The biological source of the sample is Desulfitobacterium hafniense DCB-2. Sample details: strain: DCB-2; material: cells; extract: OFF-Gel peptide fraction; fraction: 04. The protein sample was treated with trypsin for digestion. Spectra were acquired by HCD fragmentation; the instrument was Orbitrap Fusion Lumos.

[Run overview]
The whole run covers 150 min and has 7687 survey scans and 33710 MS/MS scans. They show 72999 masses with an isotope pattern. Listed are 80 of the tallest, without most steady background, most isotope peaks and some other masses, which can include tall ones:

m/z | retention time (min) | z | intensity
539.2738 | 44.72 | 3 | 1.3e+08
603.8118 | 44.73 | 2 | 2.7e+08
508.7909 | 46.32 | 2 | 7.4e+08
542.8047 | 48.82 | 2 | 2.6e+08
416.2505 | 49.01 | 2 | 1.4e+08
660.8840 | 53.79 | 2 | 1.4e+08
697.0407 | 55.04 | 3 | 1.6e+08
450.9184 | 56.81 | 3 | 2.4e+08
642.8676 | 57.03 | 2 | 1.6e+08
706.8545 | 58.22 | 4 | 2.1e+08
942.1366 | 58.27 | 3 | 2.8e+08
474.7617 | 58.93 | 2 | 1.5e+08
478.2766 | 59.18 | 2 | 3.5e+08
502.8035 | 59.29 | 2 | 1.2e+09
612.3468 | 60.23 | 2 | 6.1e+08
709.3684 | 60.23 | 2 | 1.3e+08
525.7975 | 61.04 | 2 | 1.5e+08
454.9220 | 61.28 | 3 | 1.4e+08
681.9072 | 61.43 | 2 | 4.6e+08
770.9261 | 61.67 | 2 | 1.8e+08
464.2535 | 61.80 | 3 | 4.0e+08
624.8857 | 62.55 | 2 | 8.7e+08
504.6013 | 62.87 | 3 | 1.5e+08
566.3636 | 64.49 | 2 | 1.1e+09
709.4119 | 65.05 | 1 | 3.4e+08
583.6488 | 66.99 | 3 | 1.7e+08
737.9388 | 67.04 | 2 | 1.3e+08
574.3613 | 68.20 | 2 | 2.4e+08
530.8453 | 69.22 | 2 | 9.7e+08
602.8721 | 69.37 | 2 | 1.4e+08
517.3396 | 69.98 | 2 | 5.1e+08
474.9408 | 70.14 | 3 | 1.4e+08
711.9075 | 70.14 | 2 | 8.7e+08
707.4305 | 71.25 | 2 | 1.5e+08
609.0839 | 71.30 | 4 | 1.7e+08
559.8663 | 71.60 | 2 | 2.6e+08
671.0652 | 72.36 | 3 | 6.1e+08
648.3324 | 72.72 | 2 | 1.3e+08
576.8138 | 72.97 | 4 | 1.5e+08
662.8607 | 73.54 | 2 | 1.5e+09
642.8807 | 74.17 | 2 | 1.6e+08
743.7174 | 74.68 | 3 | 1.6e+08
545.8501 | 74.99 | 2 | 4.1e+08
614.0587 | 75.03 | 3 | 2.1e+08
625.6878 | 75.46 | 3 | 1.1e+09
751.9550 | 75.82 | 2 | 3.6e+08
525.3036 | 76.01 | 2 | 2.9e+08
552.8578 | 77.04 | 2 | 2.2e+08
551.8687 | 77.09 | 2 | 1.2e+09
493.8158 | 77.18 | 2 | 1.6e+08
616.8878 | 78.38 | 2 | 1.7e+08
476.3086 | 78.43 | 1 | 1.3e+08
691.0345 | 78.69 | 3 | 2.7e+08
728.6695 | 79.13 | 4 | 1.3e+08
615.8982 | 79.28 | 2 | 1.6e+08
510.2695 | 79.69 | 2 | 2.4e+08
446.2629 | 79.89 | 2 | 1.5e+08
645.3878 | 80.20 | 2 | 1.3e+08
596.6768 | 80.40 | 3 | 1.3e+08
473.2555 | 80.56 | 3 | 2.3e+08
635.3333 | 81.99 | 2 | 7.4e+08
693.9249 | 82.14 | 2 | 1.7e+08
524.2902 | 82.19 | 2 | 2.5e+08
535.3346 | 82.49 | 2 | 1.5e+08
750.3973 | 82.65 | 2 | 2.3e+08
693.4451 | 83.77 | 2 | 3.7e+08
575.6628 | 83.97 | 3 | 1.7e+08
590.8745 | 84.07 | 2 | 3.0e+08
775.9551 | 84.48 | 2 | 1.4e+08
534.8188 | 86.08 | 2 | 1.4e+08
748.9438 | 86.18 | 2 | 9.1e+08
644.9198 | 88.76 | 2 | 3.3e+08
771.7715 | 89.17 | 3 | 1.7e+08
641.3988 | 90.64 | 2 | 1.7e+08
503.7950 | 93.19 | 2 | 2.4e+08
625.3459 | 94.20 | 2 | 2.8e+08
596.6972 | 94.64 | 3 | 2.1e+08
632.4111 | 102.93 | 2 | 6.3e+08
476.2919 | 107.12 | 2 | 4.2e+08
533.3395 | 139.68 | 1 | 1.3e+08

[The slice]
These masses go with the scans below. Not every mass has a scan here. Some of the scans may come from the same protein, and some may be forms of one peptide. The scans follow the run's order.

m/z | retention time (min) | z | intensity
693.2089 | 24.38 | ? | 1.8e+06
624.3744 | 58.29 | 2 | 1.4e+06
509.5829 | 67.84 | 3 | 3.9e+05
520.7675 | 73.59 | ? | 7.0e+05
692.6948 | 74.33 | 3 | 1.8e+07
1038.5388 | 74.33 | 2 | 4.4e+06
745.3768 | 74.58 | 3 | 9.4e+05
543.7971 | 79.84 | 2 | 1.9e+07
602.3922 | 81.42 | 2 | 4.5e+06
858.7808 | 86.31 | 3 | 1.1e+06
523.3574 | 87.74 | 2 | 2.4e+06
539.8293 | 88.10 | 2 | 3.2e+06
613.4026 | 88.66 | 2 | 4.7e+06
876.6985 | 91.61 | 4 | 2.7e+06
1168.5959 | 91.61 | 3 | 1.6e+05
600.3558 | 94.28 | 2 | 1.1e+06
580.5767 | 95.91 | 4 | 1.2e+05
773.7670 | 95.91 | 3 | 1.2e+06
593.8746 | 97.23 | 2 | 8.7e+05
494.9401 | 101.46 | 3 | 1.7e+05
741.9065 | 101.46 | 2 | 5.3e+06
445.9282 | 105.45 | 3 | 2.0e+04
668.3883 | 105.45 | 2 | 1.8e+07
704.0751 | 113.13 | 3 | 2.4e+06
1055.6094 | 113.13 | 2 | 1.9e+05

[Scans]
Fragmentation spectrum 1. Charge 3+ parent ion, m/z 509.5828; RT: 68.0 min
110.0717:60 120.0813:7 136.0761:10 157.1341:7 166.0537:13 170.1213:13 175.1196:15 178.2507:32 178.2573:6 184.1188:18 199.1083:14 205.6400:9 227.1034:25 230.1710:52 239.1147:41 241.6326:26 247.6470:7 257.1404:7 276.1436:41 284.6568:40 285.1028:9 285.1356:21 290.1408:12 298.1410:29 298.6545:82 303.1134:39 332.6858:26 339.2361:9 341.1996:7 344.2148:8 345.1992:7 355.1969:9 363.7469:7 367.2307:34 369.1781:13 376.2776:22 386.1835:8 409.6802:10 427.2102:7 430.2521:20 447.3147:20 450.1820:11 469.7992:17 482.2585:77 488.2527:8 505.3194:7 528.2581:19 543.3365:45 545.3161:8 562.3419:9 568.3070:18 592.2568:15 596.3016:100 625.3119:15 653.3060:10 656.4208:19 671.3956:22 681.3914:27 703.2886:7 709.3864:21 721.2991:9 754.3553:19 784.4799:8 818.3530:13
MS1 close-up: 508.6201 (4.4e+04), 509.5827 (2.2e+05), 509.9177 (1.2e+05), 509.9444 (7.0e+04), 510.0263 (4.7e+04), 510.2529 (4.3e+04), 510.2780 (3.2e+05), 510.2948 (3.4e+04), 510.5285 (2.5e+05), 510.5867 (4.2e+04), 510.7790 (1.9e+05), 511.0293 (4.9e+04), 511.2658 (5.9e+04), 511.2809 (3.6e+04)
Candidate peptides:
1. [+229.1629]-HDNLPEAAFHM[+15.9949] | fairly high, 95%
Marked peaks: 110.07 (immonium H) | 120.08 (immonium F) | 166.05 (y1) | 184.12 (b1++) | 199.11 (PE-CO internal) | 227.10 (PE internal) | 230.17 (whole tag) | 239.11 (y2-CH4SO) | 241.63 (b2++) | 257.14 (FH-CO internal) | 285.10 (y2-H2O) | 285.14 (FH internal) | 290.14 (b3-NH3++) | 298.14 (PEA internal) | 298.65 (b3++) | 303.11 (y2) | 339.24 (a1) | 355.20 (b4++) | 367.23 (b1) | 369.18 (PEAA internal) | 386.18 (y3-CH4SO) | 409.68 (y7++) | 427.21 (AAFH internal) | 450.18 (y3) | 482.26 (b2) | 488.25 (precursor-CH4SO+++) | 528.26 (y5-CH4SO) | 568.31 (a3) | 592.26 (y5) | 596.30 (b3) | 653.31 (PEAAFH internal) | 681.39 (a4) | 703.29 (y6-H2O) | 709.39 (b4) | 721.30 (y6) | 754.36 (y7-CH4SO) | 818.35 (y7)

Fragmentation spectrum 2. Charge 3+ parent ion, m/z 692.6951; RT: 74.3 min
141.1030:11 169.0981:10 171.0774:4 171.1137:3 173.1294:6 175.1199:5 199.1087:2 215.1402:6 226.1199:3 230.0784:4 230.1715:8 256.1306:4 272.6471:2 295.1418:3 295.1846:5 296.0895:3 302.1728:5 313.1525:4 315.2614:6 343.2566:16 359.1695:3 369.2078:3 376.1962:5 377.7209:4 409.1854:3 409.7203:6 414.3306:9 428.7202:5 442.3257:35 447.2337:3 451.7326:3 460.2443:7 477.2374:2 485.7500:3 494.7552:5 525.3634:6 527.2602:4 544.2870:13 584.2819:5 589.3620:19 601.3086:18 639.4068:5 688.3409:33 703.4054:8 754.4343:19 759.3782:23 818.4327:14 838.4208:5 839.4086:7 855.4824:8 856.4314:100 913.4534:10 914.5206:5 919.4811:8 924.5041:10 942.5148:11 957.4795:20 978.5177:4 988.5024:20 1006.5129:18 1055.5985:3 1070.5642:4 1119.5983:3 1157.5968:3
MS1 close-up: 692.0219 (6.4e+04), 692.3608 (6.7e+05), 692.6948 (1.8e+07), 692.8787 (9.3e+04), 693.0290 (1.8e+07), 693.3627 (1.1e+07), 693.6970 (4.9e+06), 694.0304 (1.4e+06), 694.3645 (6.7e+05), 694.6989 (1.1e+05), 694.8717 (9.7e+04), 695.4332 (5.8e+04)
Candidate peptides:
1. [+229.1629]-LVM[+15.9949]NDTSITPASGPAGGSR | high, 99%
Marked peaks: 141.10 (PA-CO internal) | 169.10 (PA internal) | 171.11 (TP-CO internal) | 175.12 (y1) | 199.11 (TP internal) | 215.14 (IT internal) | 226.12 (GPA internal) | 230.08 (ND internal) | 230.17 (whole tag) | 256.13 (PAS internal) | 272.65 (y6++) | 302.17 (TSI internal) | 313.15 (PASG internal) | 315.26 (a1) | 343.26 (b1) | 359.17 (y4-NH3) | 376.20 (y4) | 414.33 (a2) | 428.72 (y10++) | 442.33 (b2) | 447.23 (y5) | 525.36 (b3-CH4SO) | 527.26 (y6-NH3) | 544.29 (y6) | 584.28 (y7-NH3) | 589.36 (b3) | 601.31 (y7) | 639.41 (b4-CH4SO) | 688.34 (y8) | 703.41 (b4) | 754.43 (b5-CH4SO) | 759.38 (y9) | 818.43 (b5) | 838.42 (y10-H2O) | 839.41 (y10-NH3) | 855.48 (b6-CH4SO) | 856.43 (y10) | 919.48 (b6) | 942.51 (b7-CH4SO) | 957.48 (y11) | 978.52 (a7) | 988.50 (b7-H2O) | 1006.51 (b7) | 1055.60 (b8-CH4SO) | 1070.56 (y12) | 1119.60 (b8) | 1157.60 (y13)

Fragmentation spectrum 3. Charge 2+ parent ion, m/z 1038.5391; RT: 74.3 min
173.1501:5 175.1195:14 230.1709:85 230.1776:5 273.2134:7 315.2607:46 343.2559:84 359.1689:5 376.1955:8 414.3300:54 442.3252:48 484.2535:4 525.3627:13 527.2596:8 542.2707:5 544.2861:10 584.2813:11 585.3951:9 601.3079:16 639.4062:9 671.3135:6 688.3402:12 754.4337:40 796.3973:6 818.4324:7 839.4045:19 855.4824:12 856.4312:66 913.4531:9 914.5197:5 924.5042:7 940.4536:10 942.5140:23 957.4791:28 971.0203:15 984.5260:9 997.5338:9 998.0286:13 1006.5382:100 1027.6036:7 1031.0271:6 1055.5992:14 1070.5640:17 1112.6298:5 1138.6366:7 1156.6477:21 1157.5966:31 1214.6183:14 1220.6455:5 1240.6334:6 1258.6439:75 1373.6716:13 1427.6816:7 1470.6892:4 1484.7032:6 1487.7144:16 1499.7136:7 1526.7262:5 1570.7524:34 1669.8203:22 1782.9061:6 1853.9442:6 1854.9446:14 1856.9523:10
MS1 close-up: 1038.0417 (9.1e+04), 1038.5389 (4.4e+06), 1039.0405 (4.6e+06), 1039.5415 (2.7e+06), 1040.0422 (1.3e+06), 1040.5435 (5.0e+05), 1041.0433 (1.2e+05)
The same neutral mass as scan 2, in a different charge state and at about the same time. The peaks in common include scan 2's y4, y6, y7, y8, y10, y11, y12 and y13.
Candidate peptides:
1. [+229.1629]-LVM[+15.9949]NDTSITPASGPAGGSR | high, 99%
Marked peaks: 175.12 (y1) | 230.17 (whole tag) | 315.26 (a1) | 343.26 (b1) | 359.17 (y4-NH3) | 376.20 (y4) | 414.33 (a2) | 442.33 (b2) | 525.36 (b3-CH4SO) | 527.26 (y6-NH3) | 544.29 (y6) | 584.28 (y7-NH3) | 601.31 (y7) | 639.41 (b4-CH4SO) | 671.31 (y8-NH3) | 688.34 (y8) | 754.43 (b5-CH4SO) | 818.43 (b5) | 839.40 (y10-NH3) | 855.48 (b6-CH4SO) | 856.43 (y10) | 940.45 (y11-NH3) | 942.51 (b7-CH4SO) | 957.48 (y11) | 1006.54 (precursor-CH4SO++) | 1055.60 (b8-CH4SO) | 1070.56 (y12) | 1156.65 (b9-CH4SO) | 1157.60 (y13) | 1220.65 (b9) | 1240.63 (y14-H2O) | 1258.64 (y14) | 1373.67 (y15) | 1470.69 (y16-NH3) | 1487.71 (y16) | 1570.75 (y17-CH4SO) | 1669.82 (y18-CH4SO)

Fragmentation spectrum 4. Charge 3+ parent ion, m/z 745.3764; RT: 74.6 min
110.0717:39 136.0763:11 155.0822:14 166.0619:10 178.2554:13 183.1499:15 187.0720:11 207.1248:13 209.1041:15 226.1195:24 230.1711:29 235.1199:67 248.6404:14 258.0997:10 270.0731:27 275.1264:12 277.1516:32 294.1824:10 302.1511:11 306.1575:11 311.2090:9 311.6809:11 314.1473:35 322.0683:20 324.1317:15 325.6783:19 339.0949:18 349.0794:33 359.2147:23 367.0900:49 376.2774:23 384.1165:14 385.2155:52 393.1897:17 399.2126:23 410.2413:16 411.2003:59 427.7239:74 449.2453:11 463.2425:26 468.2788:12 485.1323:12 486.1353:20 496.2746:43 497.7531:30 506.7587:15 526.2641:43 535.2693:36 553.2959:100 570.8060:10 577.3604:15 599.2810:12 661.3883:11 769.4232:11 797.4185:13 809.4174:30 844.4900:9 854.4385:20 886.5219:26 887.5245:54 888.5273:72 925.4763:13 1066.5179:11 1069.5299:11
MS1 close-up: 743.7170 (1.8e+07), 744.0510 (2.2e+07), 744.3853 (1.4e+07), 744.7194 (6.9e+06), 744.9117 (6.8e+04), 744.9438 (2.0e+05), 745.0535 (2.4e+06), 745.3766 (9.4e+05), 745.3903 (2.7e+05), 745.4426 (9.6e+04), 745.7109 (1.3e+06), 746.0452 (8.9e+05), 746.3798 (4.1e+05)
Candidate peptides:
1. [+229.1629]-EHGPFGASGVGEAPLTSPHAS | high, 99%
Marked peaks: 110.07 (immonium H) | 155.08 (GP internal) | 187.07 (GE internal) | 207.12 (PH-CO internal) | 209.10 (HA internal) | 230.17 (whole tag) | 235.12 (PH internal) | 248.64 (b2++) | 277.15 (b3++) | 302.15 (GPF internal) | 306.16 (PHA internal) | 314.15 (y3) | 325.68 (b4++) | 359.21 (b1) | 393.19 (y4-H2O) | 399.21 (b5++) | 411.20 (y4) | 427.72 (b6++) | 463.24 (b7++) | 468.28 (a2) | 496.27 (b2) | 497.75 (b8-H2O++) | 506.76 (b8++) | 526.26 (b9-H2O++) | 535.27 (b9++) | 553.30 (b3) | 599.28 (y6) | 769.42 (a5) | 797.42 (b5) | 809.42 (y8) | 854.44 (b6) | 925.48 (b7) | 1066.52 (y11) | 1069.53 (b9)

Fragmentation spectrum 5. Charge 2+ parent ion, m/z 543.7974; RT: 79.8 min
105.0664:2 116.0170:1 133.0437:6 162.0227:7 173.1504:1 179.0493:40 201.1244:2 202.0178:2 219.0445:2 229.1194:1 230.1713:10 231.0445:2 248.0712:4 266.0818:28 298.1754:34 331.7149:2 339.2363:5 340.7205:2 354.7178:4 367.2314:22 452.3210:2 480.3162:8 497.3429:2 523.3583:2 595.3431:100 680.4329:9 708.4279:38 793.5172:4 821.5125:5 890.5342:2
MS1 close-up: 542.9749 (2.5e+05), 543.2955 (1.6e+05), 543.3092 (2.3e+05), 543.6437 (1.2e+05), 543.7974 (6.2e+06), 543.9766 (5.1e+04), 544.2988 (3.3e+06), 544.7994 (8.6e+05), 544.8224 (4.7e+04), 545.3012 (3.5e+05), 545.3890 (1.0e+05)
Candidate peptides:
1. [+229.1629]-HIDLISC[+57.0215] | high, 99%
Marked peaks: 133.04 (immonium C(cam)) | 179.05 (y1) | 201.12 (IS internal) | 229.12 (ID internal) | 230.17 (whole tag) | 248.07 (y2-H2O) | 266.08 (y2) | 339.24 (a1) | 354.72 (b4++) | 367.23 (b1) | 452.32 (a2) | 480.32 (b2) | 595.34 (b3) | 680.43 (a4) | 708.43 (b4) | 793.52 (a5) | 821.51 (b5) | 890.53 (b6-H2O)

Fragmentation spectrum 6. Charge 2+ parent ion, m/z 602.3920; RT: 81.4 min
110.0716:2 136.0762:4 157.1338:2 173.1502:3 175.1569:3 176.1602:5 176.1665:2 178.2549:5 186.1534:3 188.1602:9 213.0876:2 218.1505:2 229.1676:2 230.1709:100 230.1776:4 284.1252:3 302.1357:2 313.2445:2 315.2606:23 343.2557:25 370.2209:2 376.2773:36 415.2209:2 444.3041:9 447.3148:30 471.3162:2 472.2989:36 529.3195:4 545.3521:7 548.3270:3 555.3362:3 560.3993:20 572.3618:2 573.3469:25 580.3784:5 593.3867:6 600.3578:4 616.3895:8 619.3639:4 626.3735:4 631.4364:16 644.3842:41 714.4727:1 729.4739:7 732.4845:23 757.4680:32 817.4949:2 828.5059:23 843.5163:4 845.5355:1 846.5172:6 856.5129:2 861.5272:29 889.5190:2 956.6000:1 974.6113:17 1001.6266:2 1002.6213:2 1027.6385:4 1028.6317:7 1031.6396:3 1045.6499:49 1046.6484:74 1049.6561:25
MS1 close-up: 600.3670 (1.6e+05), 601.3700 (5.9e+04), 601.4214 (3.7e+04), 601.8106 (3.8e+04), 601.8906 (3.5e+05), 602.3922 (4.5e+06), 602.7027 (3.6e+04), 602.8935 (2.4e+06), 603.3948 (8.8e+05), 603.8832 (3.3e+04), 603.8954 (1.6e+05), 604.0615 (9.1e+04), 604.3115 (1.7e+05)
Candidate peptides:
1. [+229.1629]-LETALAK[+229.1629] | high, 99%
Marked peaks: 230.17 (whole tag) | 284.13 (ETA-H2O internal) | 302.14 (ETA internal) | 315.26 (a1) | 343.26 (b1) | 376.28 (y1) | 415.22 (ETAL internal) | 444.30 (a2) | 447.31 (y2) | 472.30 (b2) | 545.35 (a3) | 555.34 (b3-H2O) | 560.40 (y3) | 573.35 (b3) | 593.39 (precursor-H2O++) | 616.39 (a4) | 626.37 (b4-H2O) | 631.44 (y4) | 644.38 (b4) | 714.47 (y5-H2O) | 729.47 (a5) | 732.48 (y5) | 757.47 (b5) | 828.51 (b6) | 843.52 (y6-H2O) | 861.53 (y6)

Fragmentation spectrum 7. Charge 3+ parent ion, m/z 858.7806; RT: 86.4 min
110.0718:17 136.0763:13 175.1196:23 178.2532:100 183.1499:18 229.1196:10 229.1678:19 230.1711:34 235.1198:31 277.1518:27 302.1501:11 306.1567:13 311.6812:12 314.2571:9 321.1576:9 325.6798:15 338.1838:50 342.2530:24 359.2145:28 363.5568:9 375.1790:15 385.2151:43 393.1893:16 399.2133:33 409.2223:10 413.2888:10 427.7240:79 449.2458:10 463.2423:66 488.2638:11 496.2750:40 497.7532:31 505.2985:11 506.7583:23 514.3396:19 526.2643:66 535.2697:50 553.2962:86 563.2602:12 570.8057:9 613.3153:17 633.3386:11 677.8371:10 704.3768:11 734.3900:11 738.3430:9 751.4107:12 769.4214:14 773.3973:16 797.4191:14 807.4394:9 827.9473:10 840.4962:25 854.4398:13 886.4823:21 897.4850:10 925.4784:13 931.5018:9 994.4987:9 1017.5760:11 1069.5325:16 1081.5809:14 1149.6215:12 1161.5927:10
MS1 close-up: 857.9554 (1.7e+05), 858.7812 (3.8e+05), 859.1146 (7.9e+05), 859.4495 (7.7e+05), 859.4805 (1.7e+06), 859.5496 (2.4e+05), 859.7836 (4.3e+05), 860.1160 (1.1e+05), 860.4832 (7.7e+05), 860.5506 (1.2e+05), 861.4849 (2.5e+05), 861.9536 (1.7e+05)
Relative to scan 4, the neutral mass is about 340.21 Da heavier. Recurring here: that scan's b5++, b6, b6++, b7, b7++, b8++, b9 and b9++. Shifted by that mass: scan 4's y4 to 751.41 (y7 here).
Candidate peptides:
1. [+229.1629]-EHGPFGASGVGEAPLTSPHASIIN | high, 99%
Marked peaks: 110.07 (immonium H) | 229.12 (y2-NH3) | 230.17 (whole tag) | 235.12 (PH internal) | 277.15 (b3++) | 302.15 (GPF internal) | 306.16 (PHA internal) | 325.68 (b4++) | 359.21 (b1) | 393.19 (SPHA internal) | 399.21 (b5++) | 409.22 (HASI internal) | 427.72 (b6++) | 463.24 (b7++) | 496.28 (b2) | 497.75 (b8-H2O++) | 506.76 (b8++) | 526.26 (b9-H2O++) | 535.27 (b9++) | 553.30 (b3) | 613.32 (b11++) | 633.34 (PLTSPH internal) | 677.84 (b12++) | 734.39 (y7-NH3) | 751.41 (y7) | 769.42 (a5) | 773.40 (y16-NH3++) | 797.42 (b5) | 854.44 (b6) | 897.49 (a7) | 925.48 (b7) | 994.50 (b8-H2O) | 1069.53 (b9)

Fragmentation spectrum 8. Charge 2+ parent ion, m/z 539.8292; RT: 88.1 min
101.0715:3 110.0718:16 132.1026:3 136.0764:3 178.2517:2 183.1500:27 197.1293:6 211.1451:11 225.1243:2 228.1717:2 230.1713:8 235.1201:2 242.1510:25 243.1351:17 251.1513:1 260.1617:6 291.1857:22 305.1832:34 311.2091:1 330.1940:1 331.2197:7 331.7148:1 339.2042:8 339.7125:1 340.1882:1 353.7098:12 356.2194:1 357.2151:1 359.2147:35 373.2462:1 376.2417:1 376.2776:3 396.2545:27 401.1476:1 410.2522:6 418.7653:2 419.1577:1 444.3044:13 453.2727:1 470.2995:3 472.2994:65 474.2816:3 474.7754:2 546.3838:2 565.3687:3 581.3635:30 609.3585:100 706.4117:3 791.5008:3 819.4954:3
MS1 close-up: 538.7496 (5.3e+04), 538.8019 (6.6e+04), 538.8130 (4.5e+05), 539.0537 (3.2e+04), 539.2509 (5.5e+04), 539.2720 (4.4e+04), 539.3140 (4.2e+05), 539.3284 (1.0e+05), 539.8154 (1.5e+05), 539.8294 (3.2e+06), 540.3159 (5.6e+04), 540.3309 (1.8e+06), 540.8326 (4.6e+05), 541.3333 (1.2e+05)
Candidate peptides:
1. [+229.1629]-ELHPLQL | high, 98%
Marked peaks: 101.07 (immonium Q) | 110.07 (immonium H) | 132.10 (y1) | 183.15 (PL-CO internal) | 211.15 (PL internal) | 230.17 (whole tag) | 235.12 (HP internal) | 242.15 (y2-H2O) | 243.14 (y2-NH3) | 251.15 (LH internal) | 260.16 (y2) | 331.22 (a1) | 339.20 (PLQ internal) | 353.71 (b4++) | 356.22 (y3-NH3) | 359.21 (b1) | 373.25 (y3) | 410.25 (b5++) | 444.30 (a2) | 453.27 (y4-NH3) | 470.30 (y4) | 472.30 (b2) | 474.28 (b6++) | 581.36 (a3) | 609.36 (b3) | 706.41 (b4) | 791.50 (a5) | 819.50 (b5)

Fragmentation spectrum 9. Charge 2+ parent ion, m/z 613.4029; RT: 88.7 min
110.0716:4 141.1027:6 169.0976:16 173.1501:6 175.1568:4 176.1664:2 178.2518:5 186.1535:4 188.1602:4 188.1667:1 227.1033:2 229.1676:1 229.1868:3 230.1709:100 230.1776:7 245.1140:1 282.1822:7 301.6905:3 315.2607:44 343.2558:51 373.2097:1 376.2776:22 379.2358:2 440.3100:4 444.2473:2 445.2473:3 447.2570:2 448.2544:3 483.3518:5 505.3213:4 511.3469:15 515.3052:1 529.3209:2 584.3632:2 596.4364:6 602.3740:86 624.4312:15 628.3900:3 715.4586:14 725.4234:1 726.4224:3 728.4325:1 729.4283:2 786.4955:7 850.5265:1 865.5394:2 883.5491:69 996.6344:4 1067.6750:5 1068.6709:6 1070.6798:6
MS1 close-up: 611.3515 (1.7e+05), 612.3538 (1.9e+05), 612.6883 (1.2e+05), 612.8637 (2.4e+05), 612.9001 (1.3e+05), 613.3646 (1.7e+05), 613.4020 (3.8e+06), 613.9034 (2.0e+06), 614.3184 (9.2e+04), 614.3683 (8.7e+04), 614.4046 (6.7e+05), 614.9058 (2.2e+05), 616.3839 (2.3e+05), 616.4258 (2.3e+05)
Candidate peptides:
1. [+229.1629]-LPALPEK[+229.1629] | high, 99%
Marked peaks: 141.10 (PA-CO internal) | 169.10 (PA internal) | 227.10 (PE internal) | 230.17 (whole tag) | 282.18 (PAL internal) | 315.26 (a1) | 343.26 (b1) | 376.28 (y1) | 379.24 (PALP internal) | 440.31 (b2) | 483.35 (a3) | 505.32 (y2) | 511.35 (b3) | 584.36 (y3-H2O) | 596.44 (a4) | 602.37 (y3) | 624.43 (b4) | 715.46 (y4) | 786.50 (y5) | 850.53 (b6) | 865.54 (y6-H2O) | 883.55 (y6)

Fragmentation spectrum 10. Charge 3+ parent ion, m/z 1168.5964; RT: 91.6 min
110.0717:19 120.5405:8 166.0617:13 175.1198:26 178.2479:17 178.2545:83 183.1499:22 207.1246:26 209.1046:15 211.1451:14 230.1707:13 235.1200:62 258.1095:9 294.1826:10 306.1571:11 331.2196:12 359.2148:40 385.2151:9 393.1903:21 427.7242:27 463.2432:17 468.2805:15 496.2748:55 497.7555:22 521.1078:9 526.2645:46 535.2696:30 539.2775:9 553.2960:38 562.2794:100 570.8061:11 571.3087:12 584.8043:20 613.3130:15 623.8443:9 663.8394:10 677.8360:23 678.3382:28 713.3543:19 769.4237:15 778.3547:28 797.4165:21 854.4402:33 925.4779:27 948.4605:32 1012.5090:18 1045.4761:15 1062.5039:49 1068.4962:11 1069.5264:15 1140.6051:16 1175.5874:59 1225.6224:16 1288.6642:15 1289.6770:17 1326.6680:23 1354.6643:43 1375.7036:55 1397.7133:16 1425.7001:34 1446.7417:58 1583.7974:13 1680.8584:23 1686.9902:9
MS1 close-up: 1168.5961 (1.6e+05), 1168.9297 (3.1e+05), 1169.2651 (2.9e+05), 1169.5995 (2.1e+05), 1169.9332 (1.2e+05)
Relative to scan 7, the neutral mass is about 929.45 Da heavier. Shared peaks include that scan's b6, b6++, b7, b7++, b9, b9++, b11++ and b12++. Moved by the same mass: scan 7's y7 to 1680.86 (y16 here).
Candidate peptides:
1. [+229.1629]-EHGPFGASGVGEAPLTSPHASIINGITDAC[+57.0215]GVR | high, 99%
Marked peaks: 110.07 (immonium H) | 175.12 (y1) | 183.15 (PL-CO internal) | 207.12 (PH-CO internal) | 209.10 (HA internal) | 211.15 (PL internal) | 230.17 (whole tag) | 235.12 (PH internal) | 258.11 (GEA internal) | 306.16 (PHA internal) | 331.22 (a1) | 359.21 (b1) | 393.19 (SPHA internal) | 427.72 (b6++) | 463.24 (b7++) | 468.28 (a2) | 496.27 (b2) | 497.76 (b8-H2O++) | 526.26 (b9-H2O++) | 535.27 (b9++) | 553.30 (b3) | 562.28 (y5) | 584.80 (b10++) | 613.31 (b11++) | 677.84 (b12++) | 678.34 (b12++ isotope) | 713.35 (b13++) | 769.42 (a5) | 778.35 (y7) | 797.42 (b5) | 854.44 (b6) | 925.48 (b7) | 948.46 (y9) | 1012.51 (b8) | 1045.48 (y10-NH3) | 1062.50 (y10) | 1069.53 (b9) | 1175.59 (y11) | 1225.62 (b11) | 1288.66 (y12) | 1289.68 (y12 isotope) | 1326.67 (a12) | 1354.66 (b12) | 1375.70 (y13) | 1397.71 (a13) | 1425.70 (b13) | 1446.74 (y14) | 1583.80 (y15) | 1680.86 (y16)

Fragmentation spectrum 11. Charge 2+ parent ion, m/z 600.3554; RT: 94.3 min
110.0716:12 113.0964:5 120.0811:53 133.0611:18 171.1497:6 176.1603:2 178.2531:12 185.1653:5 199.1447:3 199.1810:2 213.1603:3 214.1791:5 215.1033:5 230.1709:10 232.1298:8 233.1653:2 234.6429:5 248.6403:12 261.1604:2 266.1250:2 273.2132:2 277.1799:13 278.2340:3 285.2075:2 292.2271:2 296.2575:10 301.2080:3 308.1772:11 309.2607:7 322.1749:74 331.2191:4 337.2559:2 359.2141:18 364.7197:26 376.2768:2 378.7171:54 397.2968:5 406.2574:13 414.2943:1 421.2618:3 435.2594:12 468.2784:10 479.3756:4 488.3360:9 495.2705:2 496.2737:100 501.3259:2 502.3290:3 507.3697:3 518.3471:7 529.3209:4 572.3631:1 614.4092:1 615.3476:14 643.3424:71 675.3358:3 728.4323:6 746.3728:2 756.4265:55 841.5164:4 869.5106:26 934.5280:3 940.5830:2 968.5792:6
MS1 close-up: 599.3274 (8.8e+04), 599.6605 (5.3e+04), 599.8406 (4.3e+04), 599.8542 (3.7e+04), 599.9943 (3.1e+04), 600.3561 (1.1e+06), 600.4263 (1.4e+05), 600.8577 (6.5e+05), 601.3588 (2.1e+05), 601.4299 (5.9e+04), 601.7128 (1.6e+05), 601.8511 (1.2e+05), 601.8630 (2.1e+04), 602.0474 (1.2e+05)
Candidate peptides:
1. [+229.1629]-EHFLLVVN | high, 99%
Marked peaks: 110.07 (immonium H) | 120.08 (immonium F) | 133.06 (y1) | 171.15 (VV-CO internal) | 185.17 (LV-CO internal) | 199.14 (VV internal) | 213.16 (LV internal) | 215.10 (y2-NH3) | 230.17 (whole tag) | 232.13 (y2) | 233.17 (FL-CO internal) | 261.16 (FL internal) | 331.22 (a1) | 359.21 (b1) | 378.72 (b4++) | 435.26 (b5++) | 468.28 (a2) | 496.27 (b2) | 615.35 (a3) | 643.34 (b3) | 728.43 (a4) | 756.43 (b4) | 841.52 (a5) | 869.51 (b5) | 940.58 (a6) | 968.58 (b6)

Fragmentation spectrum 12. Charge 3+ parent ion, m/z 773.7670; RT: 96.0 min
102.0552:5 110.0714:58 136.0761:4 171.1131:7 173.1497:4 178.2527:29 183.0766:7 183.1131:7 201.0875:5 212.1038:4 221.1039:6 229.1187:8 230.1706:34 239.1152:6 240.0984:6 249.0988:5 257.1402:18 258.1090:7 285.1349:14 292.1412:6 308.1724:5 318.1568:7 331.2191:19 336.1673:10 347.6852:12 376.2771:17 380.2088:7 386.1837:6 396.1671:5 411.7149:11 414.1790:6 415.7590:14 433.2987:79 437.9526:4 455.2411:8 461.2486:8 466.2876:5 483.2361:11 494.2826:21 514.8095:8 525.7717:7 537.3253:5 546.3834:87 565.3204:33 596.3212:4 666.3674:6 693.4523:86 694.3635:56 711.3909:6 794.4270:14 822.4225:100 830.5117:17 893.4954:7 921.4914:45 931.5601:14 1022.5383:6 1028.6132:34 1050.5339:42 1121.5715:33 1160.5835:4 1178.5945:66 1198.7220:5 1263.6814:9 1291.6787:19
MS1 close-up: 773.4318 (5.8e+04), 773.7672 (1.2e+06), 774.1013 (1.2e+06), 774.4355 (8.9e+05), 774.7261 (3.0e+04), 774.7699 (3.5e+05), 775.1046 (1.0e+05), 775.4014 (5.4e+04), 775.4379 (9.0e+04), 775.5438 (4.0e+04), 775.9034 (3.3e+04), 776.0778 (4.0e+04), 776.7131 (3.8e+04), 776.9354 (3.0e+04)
Candidate peptides:
1. [+229.1629]-TYAEQVEAGLPTHFIGK[+229.1629] | high, 99%
Marked peaks: 102.06 (immonium E) | 110.07 (immonium H) | 136.08 (immonium Y) | 171.11 (GL internal) | 183.08 (AE-H2O internal) | 201.09 (AE internal) | 221.10 (TH-H2O internal) | 229.12 (VE internal) | 230.17 (whole tag) | 239.12 (TH internal) | 240.10 (EQ-H2O internal) | 257.14 (HF-CO internal) | 258.11 (EQ internal) | 285.13 (HF internal) | 318.16 (PTH-H2O internal) | 331.22 (b1) | 336.17 (PTH internal) | 376.28 (y1) | 386.18 (THF internal) | 415.76 (y5++) | 433.30 (y2) | 455.24 (HFIG internal) | 466.29 (y6++) | 483.24 (PTHF internal) | 494.28 (b2) | 514.81 (y7++) | 537.33 (a3) | 546.38 (y3) | 565.32 (b3) | 596.32 (PTHFI internal) | 666.37 (a4) | 693.45 (y4) | 694.36 (b4) | 794.43 (a5) | 822.42 (b5) | 830.51 (y5) | 893.50 (a6) | 921.49 (b6) | 931.56 (y6) | 1022.54 (a7) | 1028.61 (y7) | 1050.53 (b7) | 1121.57 (b8) | 1160.58 (b9-H2O) | 1178.59 (b9) | 1198.72 (y9) | 1263.68 (a10) | 1291.68 (b10)

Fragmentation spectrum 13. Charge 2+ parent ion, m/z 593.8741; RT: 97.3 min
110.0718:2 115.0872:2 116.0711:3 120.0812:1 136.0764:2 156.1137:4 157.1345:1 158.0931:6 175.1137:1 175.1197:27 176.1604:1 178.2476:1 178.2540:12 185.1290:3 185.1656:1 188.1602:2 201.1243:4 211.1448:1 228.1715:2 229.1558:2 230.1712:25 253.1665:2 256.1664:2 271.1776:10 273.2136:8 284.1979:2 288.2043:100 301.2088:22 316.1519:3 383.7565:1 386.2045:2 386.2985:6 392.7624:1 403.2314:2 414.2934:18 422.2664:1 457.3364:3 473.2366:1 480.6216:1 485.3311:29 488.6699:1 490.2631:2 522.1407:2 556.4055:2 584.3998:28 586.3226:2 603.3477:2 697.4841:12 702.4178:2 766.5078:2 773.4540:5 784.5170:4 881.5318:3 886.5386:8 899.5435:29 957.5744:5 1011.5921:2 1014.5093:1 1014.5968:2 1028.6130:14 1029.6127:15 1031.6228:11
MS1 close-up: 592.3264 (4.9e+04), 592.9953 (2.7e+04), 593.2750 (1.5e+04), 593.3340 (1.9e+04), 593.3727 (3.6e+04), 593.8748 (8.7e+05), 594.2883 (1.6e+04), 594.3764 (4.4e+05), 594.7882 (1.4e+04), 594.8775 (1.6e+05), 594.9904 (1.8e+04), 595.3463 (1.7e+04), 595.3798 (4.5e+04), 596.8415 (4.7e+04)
Candidate peptides:
1. [+229.1629]-AIAVLSDLR | high, 99%
Marked peaks: 157.13 (IA-CO internal) | 158.09 (y1-NH3) | 175.12 (y1) | 185.13 (IA internal) | 201.12 (LS internal) | 230.17 (whole tag) | 271.18 (y2-NH3) | 273.21 (a1) | 284.20 (IAV internal) | 288.20 (y2) | 301.21 (b1) | 316.15 (LSD internal) | 386.20 (y3-NH3) | 386.30 (a2) | 403.23 (y3) | 414.29 (b2) | 457.34 (a3) | 473.24 (y4-NH3) | 485.33 (b3) | 490.26 (y4) | 556.41 (a4) | 584.40 (b4) | 586.32 (y5-NH3) | 603.35 (y5) | 697.48 (b5) | 702.42 (y6) | 766.51 (b6-H2O) | 773.45 (y7) | 784.52 (b6) | 881.53 (b7-H2O) | 886.54 (y8) | 899.54 (b7)

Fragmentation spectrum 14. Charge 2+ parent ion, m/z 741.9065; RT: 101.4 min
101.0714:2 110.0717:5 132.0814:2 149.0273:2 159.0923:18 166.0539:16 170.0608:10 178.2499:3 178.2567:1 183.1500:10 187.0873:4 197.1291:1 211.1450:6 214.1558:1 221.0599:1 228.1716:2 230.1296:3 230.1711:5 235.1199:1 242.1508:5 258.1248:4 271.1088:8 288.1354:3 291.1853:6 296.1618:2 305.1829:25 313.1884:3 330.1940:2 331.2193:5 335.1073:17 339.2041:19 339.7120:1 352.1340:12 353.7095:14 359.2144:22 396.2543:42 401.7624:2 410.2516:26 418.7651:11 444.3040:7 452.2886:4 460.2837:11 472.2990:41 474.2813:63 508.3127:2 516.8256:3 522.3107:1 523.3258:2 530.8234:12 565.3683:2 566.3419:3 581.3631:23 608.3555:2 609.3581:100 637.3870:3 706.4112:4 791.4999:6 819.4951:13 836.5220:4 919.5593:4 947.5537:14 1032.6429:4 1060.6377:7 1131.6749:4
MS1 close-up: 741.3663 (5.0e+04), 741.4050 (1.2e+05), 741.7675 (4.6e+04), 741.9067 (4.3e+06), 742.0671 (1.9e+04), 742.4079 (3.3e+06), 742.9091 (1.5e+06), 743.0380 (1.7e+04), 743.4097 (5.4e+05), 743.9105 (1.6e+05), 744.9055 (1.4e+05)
Relative to scan 8, this peptide measures about 404.15 Da heavier. The peaks in common include that scan's b1, b2, b3, b4, b5, b5++ and b6++.
Candidate peptides:
1. [+229.1629]-ELHPLQLAWM[+15.9949] | fairly high, 95%
2. [+229.1629]-ELHPLQLAW[+15.9949]M | very low, 5%
Marked peaks for the leading candidate: 101.07 (immonium Q) | 110.07 (immonium H) | 159.09 (immonium W) | 166.05 (y1) | 183.15 (PL-CO internal) | 211.15 (PL internal) | 214.16 (LQ-CO internal) | 230.13 (AW-CO internal) | 230.17 (whole tag) | 235.12 (HP internal) | 242.15 (LQ internal) | 258.12 (AW internal) | 288.14 (y2-CH4SO) | 313.19 (QLA internal) | 331.22 (a1) | 339.20 (PLQ internal) | 352.13 (y2) | 359.21 (b1) | 410.25 (b5++) | 444.30 (a2) | 452.29 (PLQL internal) | 472.30 (b2) | 474.28 (b6++) | 522.31 (b7-NH3++) | 523.33 (PLQLA internal) | 530.82 (b7++) | 566.34 (b8++) | 581.36 (a3) | 609.36 (b3) | 706.41 (b4) | 791.50 (a5) | 819.50 (b5) | 919.56 (a6) | 947.55 (b6) | 1032.64 (a7) | 1060.64 (b7) | 1131.67 (b8)

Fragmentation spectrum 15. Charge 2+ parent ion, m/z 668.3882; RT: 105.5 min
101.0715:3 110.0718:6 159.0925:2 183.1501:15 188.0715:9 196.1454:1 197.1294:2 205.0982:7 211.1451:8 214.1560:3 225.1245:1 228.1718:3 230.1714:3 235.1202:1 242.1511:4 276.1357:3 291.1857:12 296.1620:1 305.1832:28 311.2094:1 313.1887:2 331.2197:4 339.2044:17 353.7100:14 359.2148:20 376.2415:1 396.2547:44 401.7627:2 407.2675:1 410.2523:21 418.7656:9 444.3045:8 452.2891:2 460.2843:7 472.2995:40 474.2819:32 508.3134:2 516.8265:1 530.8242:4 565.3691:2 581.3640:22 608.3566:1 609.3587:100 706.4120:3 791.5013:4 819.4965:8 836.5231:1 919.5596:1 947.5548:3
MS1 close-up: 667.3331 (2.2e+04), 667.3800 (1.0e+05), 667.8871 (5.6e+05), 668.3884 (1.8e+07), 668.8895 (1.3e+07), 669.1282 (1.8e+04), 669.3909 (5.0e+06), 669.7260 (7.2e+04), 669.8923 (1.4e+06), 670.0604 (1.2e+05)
Against scan 8, this peptide measures about 257.12 Da heavier. The peaks in common include scan 8's b1, b2, b3, b4, b4++, b5, b5++ and b6++.
Candidate peptides:
1. [+229.1629]-ELHPLQLAW | high, 99%
Marked peaks: 101.07 (immonium Q) | 110.07 (immonium H) | 159.09 (immonium W) | 183.15 (PL-CO internal) | 205.10 (y1) | 211.15 (PL internal) | 214.16 (LQ-CO internal) | 230.17 (whole tag) | 235.12 (HP internal) | 242.15 (LQ internal) | 276.14 (y2) | 313.19 (QLA internal) | 331.22 (a1) | 339.20 (PLQ internal) | 353.71 (b4++) | 359.21 (b1) | 410.25 (b5++) | 444.30 (a2) | 452.29 (PLQL internal) | 472.30 (b2) | 474.28 (b6++) | 530.82 (b7++) | 581.36 (a3) | 609.36 (b3) | 706.41 (b4) | 791.50 (a5) | 819.50 (b5) | 919.56 (a6) | 947.55 (b6)

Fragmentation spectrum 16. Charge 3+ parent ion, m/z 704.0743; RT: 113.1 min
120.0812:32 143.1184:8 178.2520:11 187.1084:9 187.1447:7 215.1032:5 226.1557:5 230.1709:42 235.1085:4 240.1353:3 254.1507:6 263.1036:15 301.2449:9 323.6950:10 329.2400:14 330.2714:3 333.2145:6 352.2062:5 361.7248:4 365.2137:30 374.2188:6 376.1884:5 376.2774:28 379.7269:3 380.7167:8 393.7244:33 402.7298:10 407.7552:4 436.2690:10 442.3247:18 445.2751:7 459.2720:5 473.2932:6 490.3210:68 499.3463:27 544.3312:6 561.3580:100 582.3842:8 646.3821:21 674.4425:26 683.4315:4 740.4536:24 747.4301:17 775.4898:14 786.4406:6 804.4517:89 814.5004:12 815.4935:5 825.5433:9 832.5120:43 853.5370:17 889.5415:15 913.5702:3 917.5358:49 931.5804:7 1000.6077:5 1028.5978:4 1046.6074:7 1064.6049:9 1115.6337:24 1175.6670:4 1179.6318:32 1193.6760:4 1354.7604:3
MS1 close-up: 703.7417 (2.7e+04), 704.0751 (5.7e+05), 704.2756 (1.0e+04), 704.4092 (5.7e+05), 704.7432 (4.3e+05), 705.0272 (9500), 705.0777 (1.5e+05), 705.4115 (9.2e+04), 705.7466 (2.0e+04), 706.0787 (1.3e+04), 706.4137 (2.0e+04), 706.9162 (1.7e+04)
Candidate peptides:
1. [+229.1629]-VLGM[+15.9949]TGIFDVGTLANK[+229.1629] | high, 99%
Marked peaks: 120.08 (immonium F) | 187.11 (DV-CO internal) | 215.10 (DV internal) | 230.17 (whole tag) | 235.11 (FD-CO internal) | 263.10 (FD internal) | 301.24 (a1) | 329.24 (b1) | 376.19 (IFD internal) | 376.28 (y1) | 407.76 (y6-H2O++) | 442.32 (b2) | 473.29 (y2-NH3) | 490.32 (y2) | 499.35 (b3) | 544.33 (y3-NH3) | 561.36 (y3) | 582.38 (b4-CH4SO) | 646.38 (b4) | 674.44 (y4) | 683.43 (b5-CH4SO) | 740.45 (b6-CH4SO) | 747.43 (b5) | 775.49 (y5) | 786.44 (b6-H2O) | 804.45 (b6) | 814.50 (y6-H2O) | 815.49 (y6-NH3) | 832.51 (y6) | 853.54 (b7-CH4SO) | 889.54 (a7) | 913.57 (y7-H2O) | 917.54 (b7) | 931.58 (y7) | 1000.61 (b8-CH4SO) | 1028.60 (y8-H2O) | 1046.61 (y8) | 1064.60 (b8) | 1115.63 (b9-CH4SO) | 1175.67 (y9-H2O) | 1179.63 (b9) | 1193.68 (y9)

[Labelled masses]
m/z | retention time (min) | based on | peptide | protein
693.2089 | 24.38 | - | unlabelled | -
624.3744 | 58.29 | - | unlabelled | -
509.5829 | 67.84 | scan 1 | [+229.1629]-HDNLPEAAFHM[+15.9949] | atpD
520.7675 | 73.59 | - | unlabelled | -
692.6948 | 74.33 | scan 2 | [+229.1629]-LVM[+15.9949]NDTSITPASGPAGGSR | Aldehyde oxidase and xanthine dehydrogenase molybdopterin binding (B8G1B6)
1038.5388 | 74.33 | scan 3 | [+229.1629]-LVM[+15.9949]NDTSITPASGPAGGSR | Aldehyde oxidase and xanthine dehydrogenase molybdopterin binding (B8G1B6)
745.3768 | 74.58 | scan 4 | [+229.1629]-EHGPFGASGVGEAPLTSPHAS | Aldehyde oxidase and xanthine dehydrogenase molybdopterin binding (B8G1B6)
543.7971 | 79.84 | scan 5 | [+229.1629]-HIDLISC[+57.0215] | Aldehyde oxidase and xanthine dehydrogenase molybdopterin binding (B8G1B6)
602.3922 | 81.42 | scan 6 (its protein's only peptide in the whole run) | [+229.1629]-LETALAK[+229.1629] | trpA (rests on one peptide)
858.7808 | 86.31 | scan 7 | [+229.1629]-EHGPFGASGVGEAPLTSPHASIIN | Aldehyde oxidase and xanthine dehydrogenase molybdopterin binding (B8G1B6)
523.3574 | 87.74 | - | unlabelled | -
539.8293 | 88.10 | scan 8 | [+229.1629]-ELHPLQL | Aldehyde oxidase and xanthine dehydrogenase molybdopterin binding (B8G1B6)
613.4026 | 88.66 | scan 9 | [+229.1629]-LPALPEK[+229.1629] | Aldehyde oxidase and xanthine dehydrogenase molybdopterin binding (B8G1B6)
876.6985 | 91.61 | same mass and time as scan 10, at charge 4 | [+229.1629]-EHGPFGASGVGEAPLTSPHASIINGITDAC[+57.0215]GVR | Aldehyde oxidase and xanthine dehydrogenase molybdopterin binding (B8G1B6)
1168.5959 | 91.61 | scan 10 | [+229.1629]-EHGPFGASGVGEAPLTSPHASIINGITDAC[+57.0215]GVR | Aldehyde oxidase and xanthine dehydrogenase molybdopterin binding (B8G1B6)
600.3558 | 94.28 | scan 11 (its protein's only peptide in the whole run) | [+229.1629]-EHFLLVVN | gcvT (rests on one peptide)
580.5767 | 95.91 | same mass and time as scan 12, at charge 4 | [+229.1629]-TYAEQVEAGLPTHFIGK[+229.1629] | Aldehyde oxidase and xanthine dehydrogenase molybdopterin binding (B8G1B6)
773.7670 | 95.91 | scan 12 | [+229.1629]-TYAEQVEAGLPTHFIGK[+229.1629] | Aldehyde oxidase and xanthine dehydrogenase molybdopterin binding (B8G1B6)
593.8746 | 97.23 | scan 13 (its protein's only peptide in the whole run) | [+229.1629]-AIAVLSDLR | Sporulation integral membrane protein YtvI (B8FYM4) (rests on one peptide)
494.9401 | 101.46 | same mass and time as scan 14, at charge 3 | [+229.1629]-ELHPLQLAWM[+15.9949] (site uncertain) | Aldehyde oxidase and xanthine dehydrogenase molybdopterin binding (B8G1B6)
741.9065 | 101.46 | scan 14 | [+229.1629]-ELHPLQLAWM[+15.9949] (site uncertain) | Aldehyde oxidase and xanthine dehydrogenase molybdopterin binding (B8G1B6)
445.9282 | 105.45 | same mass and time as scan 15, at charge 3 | [+229.1629]-ELHPLQLAW | Aldehyde oxidase and xanthine dehydrogenase molybdopterin binding (B8G1B6)
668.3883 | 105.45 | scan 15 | [+229.1629]-ELHPLQLAW | Aldehyde oxidase and xanthine dehydrogenase molybdopterin binding (B8G1B6)
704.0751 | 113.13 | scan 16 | [+229.1629]-VLGM[+15.9949]TGIFDVGTLANK[+229.1629] | Aldehyde oxidase and xanthine dehydrogenase molybdopterin binding (B8G1B6)
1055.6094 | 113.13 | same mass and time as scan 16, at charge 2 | [+229.1629]-VLGM[+15.9949]TGIFDVGTLANK[+229.1629] | Aldehyde oxidase and xanthine dehydrogenase molybdopterin binding (B8G1B6)

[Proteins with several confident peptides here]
- Scans 2, 3, 4, 5, 7, 8, 9, 10, 12, 14, 15 and 16: 11 peptides of Aldehyde oxidase and xanthine dehydrogenase molybdopterin binding (Dhaf_3146, B8G1B6). These scans cover residues 84-93, 681-699, 728-744, 787-802, 831-837, 859-891 and 895-901 of its 910 residues.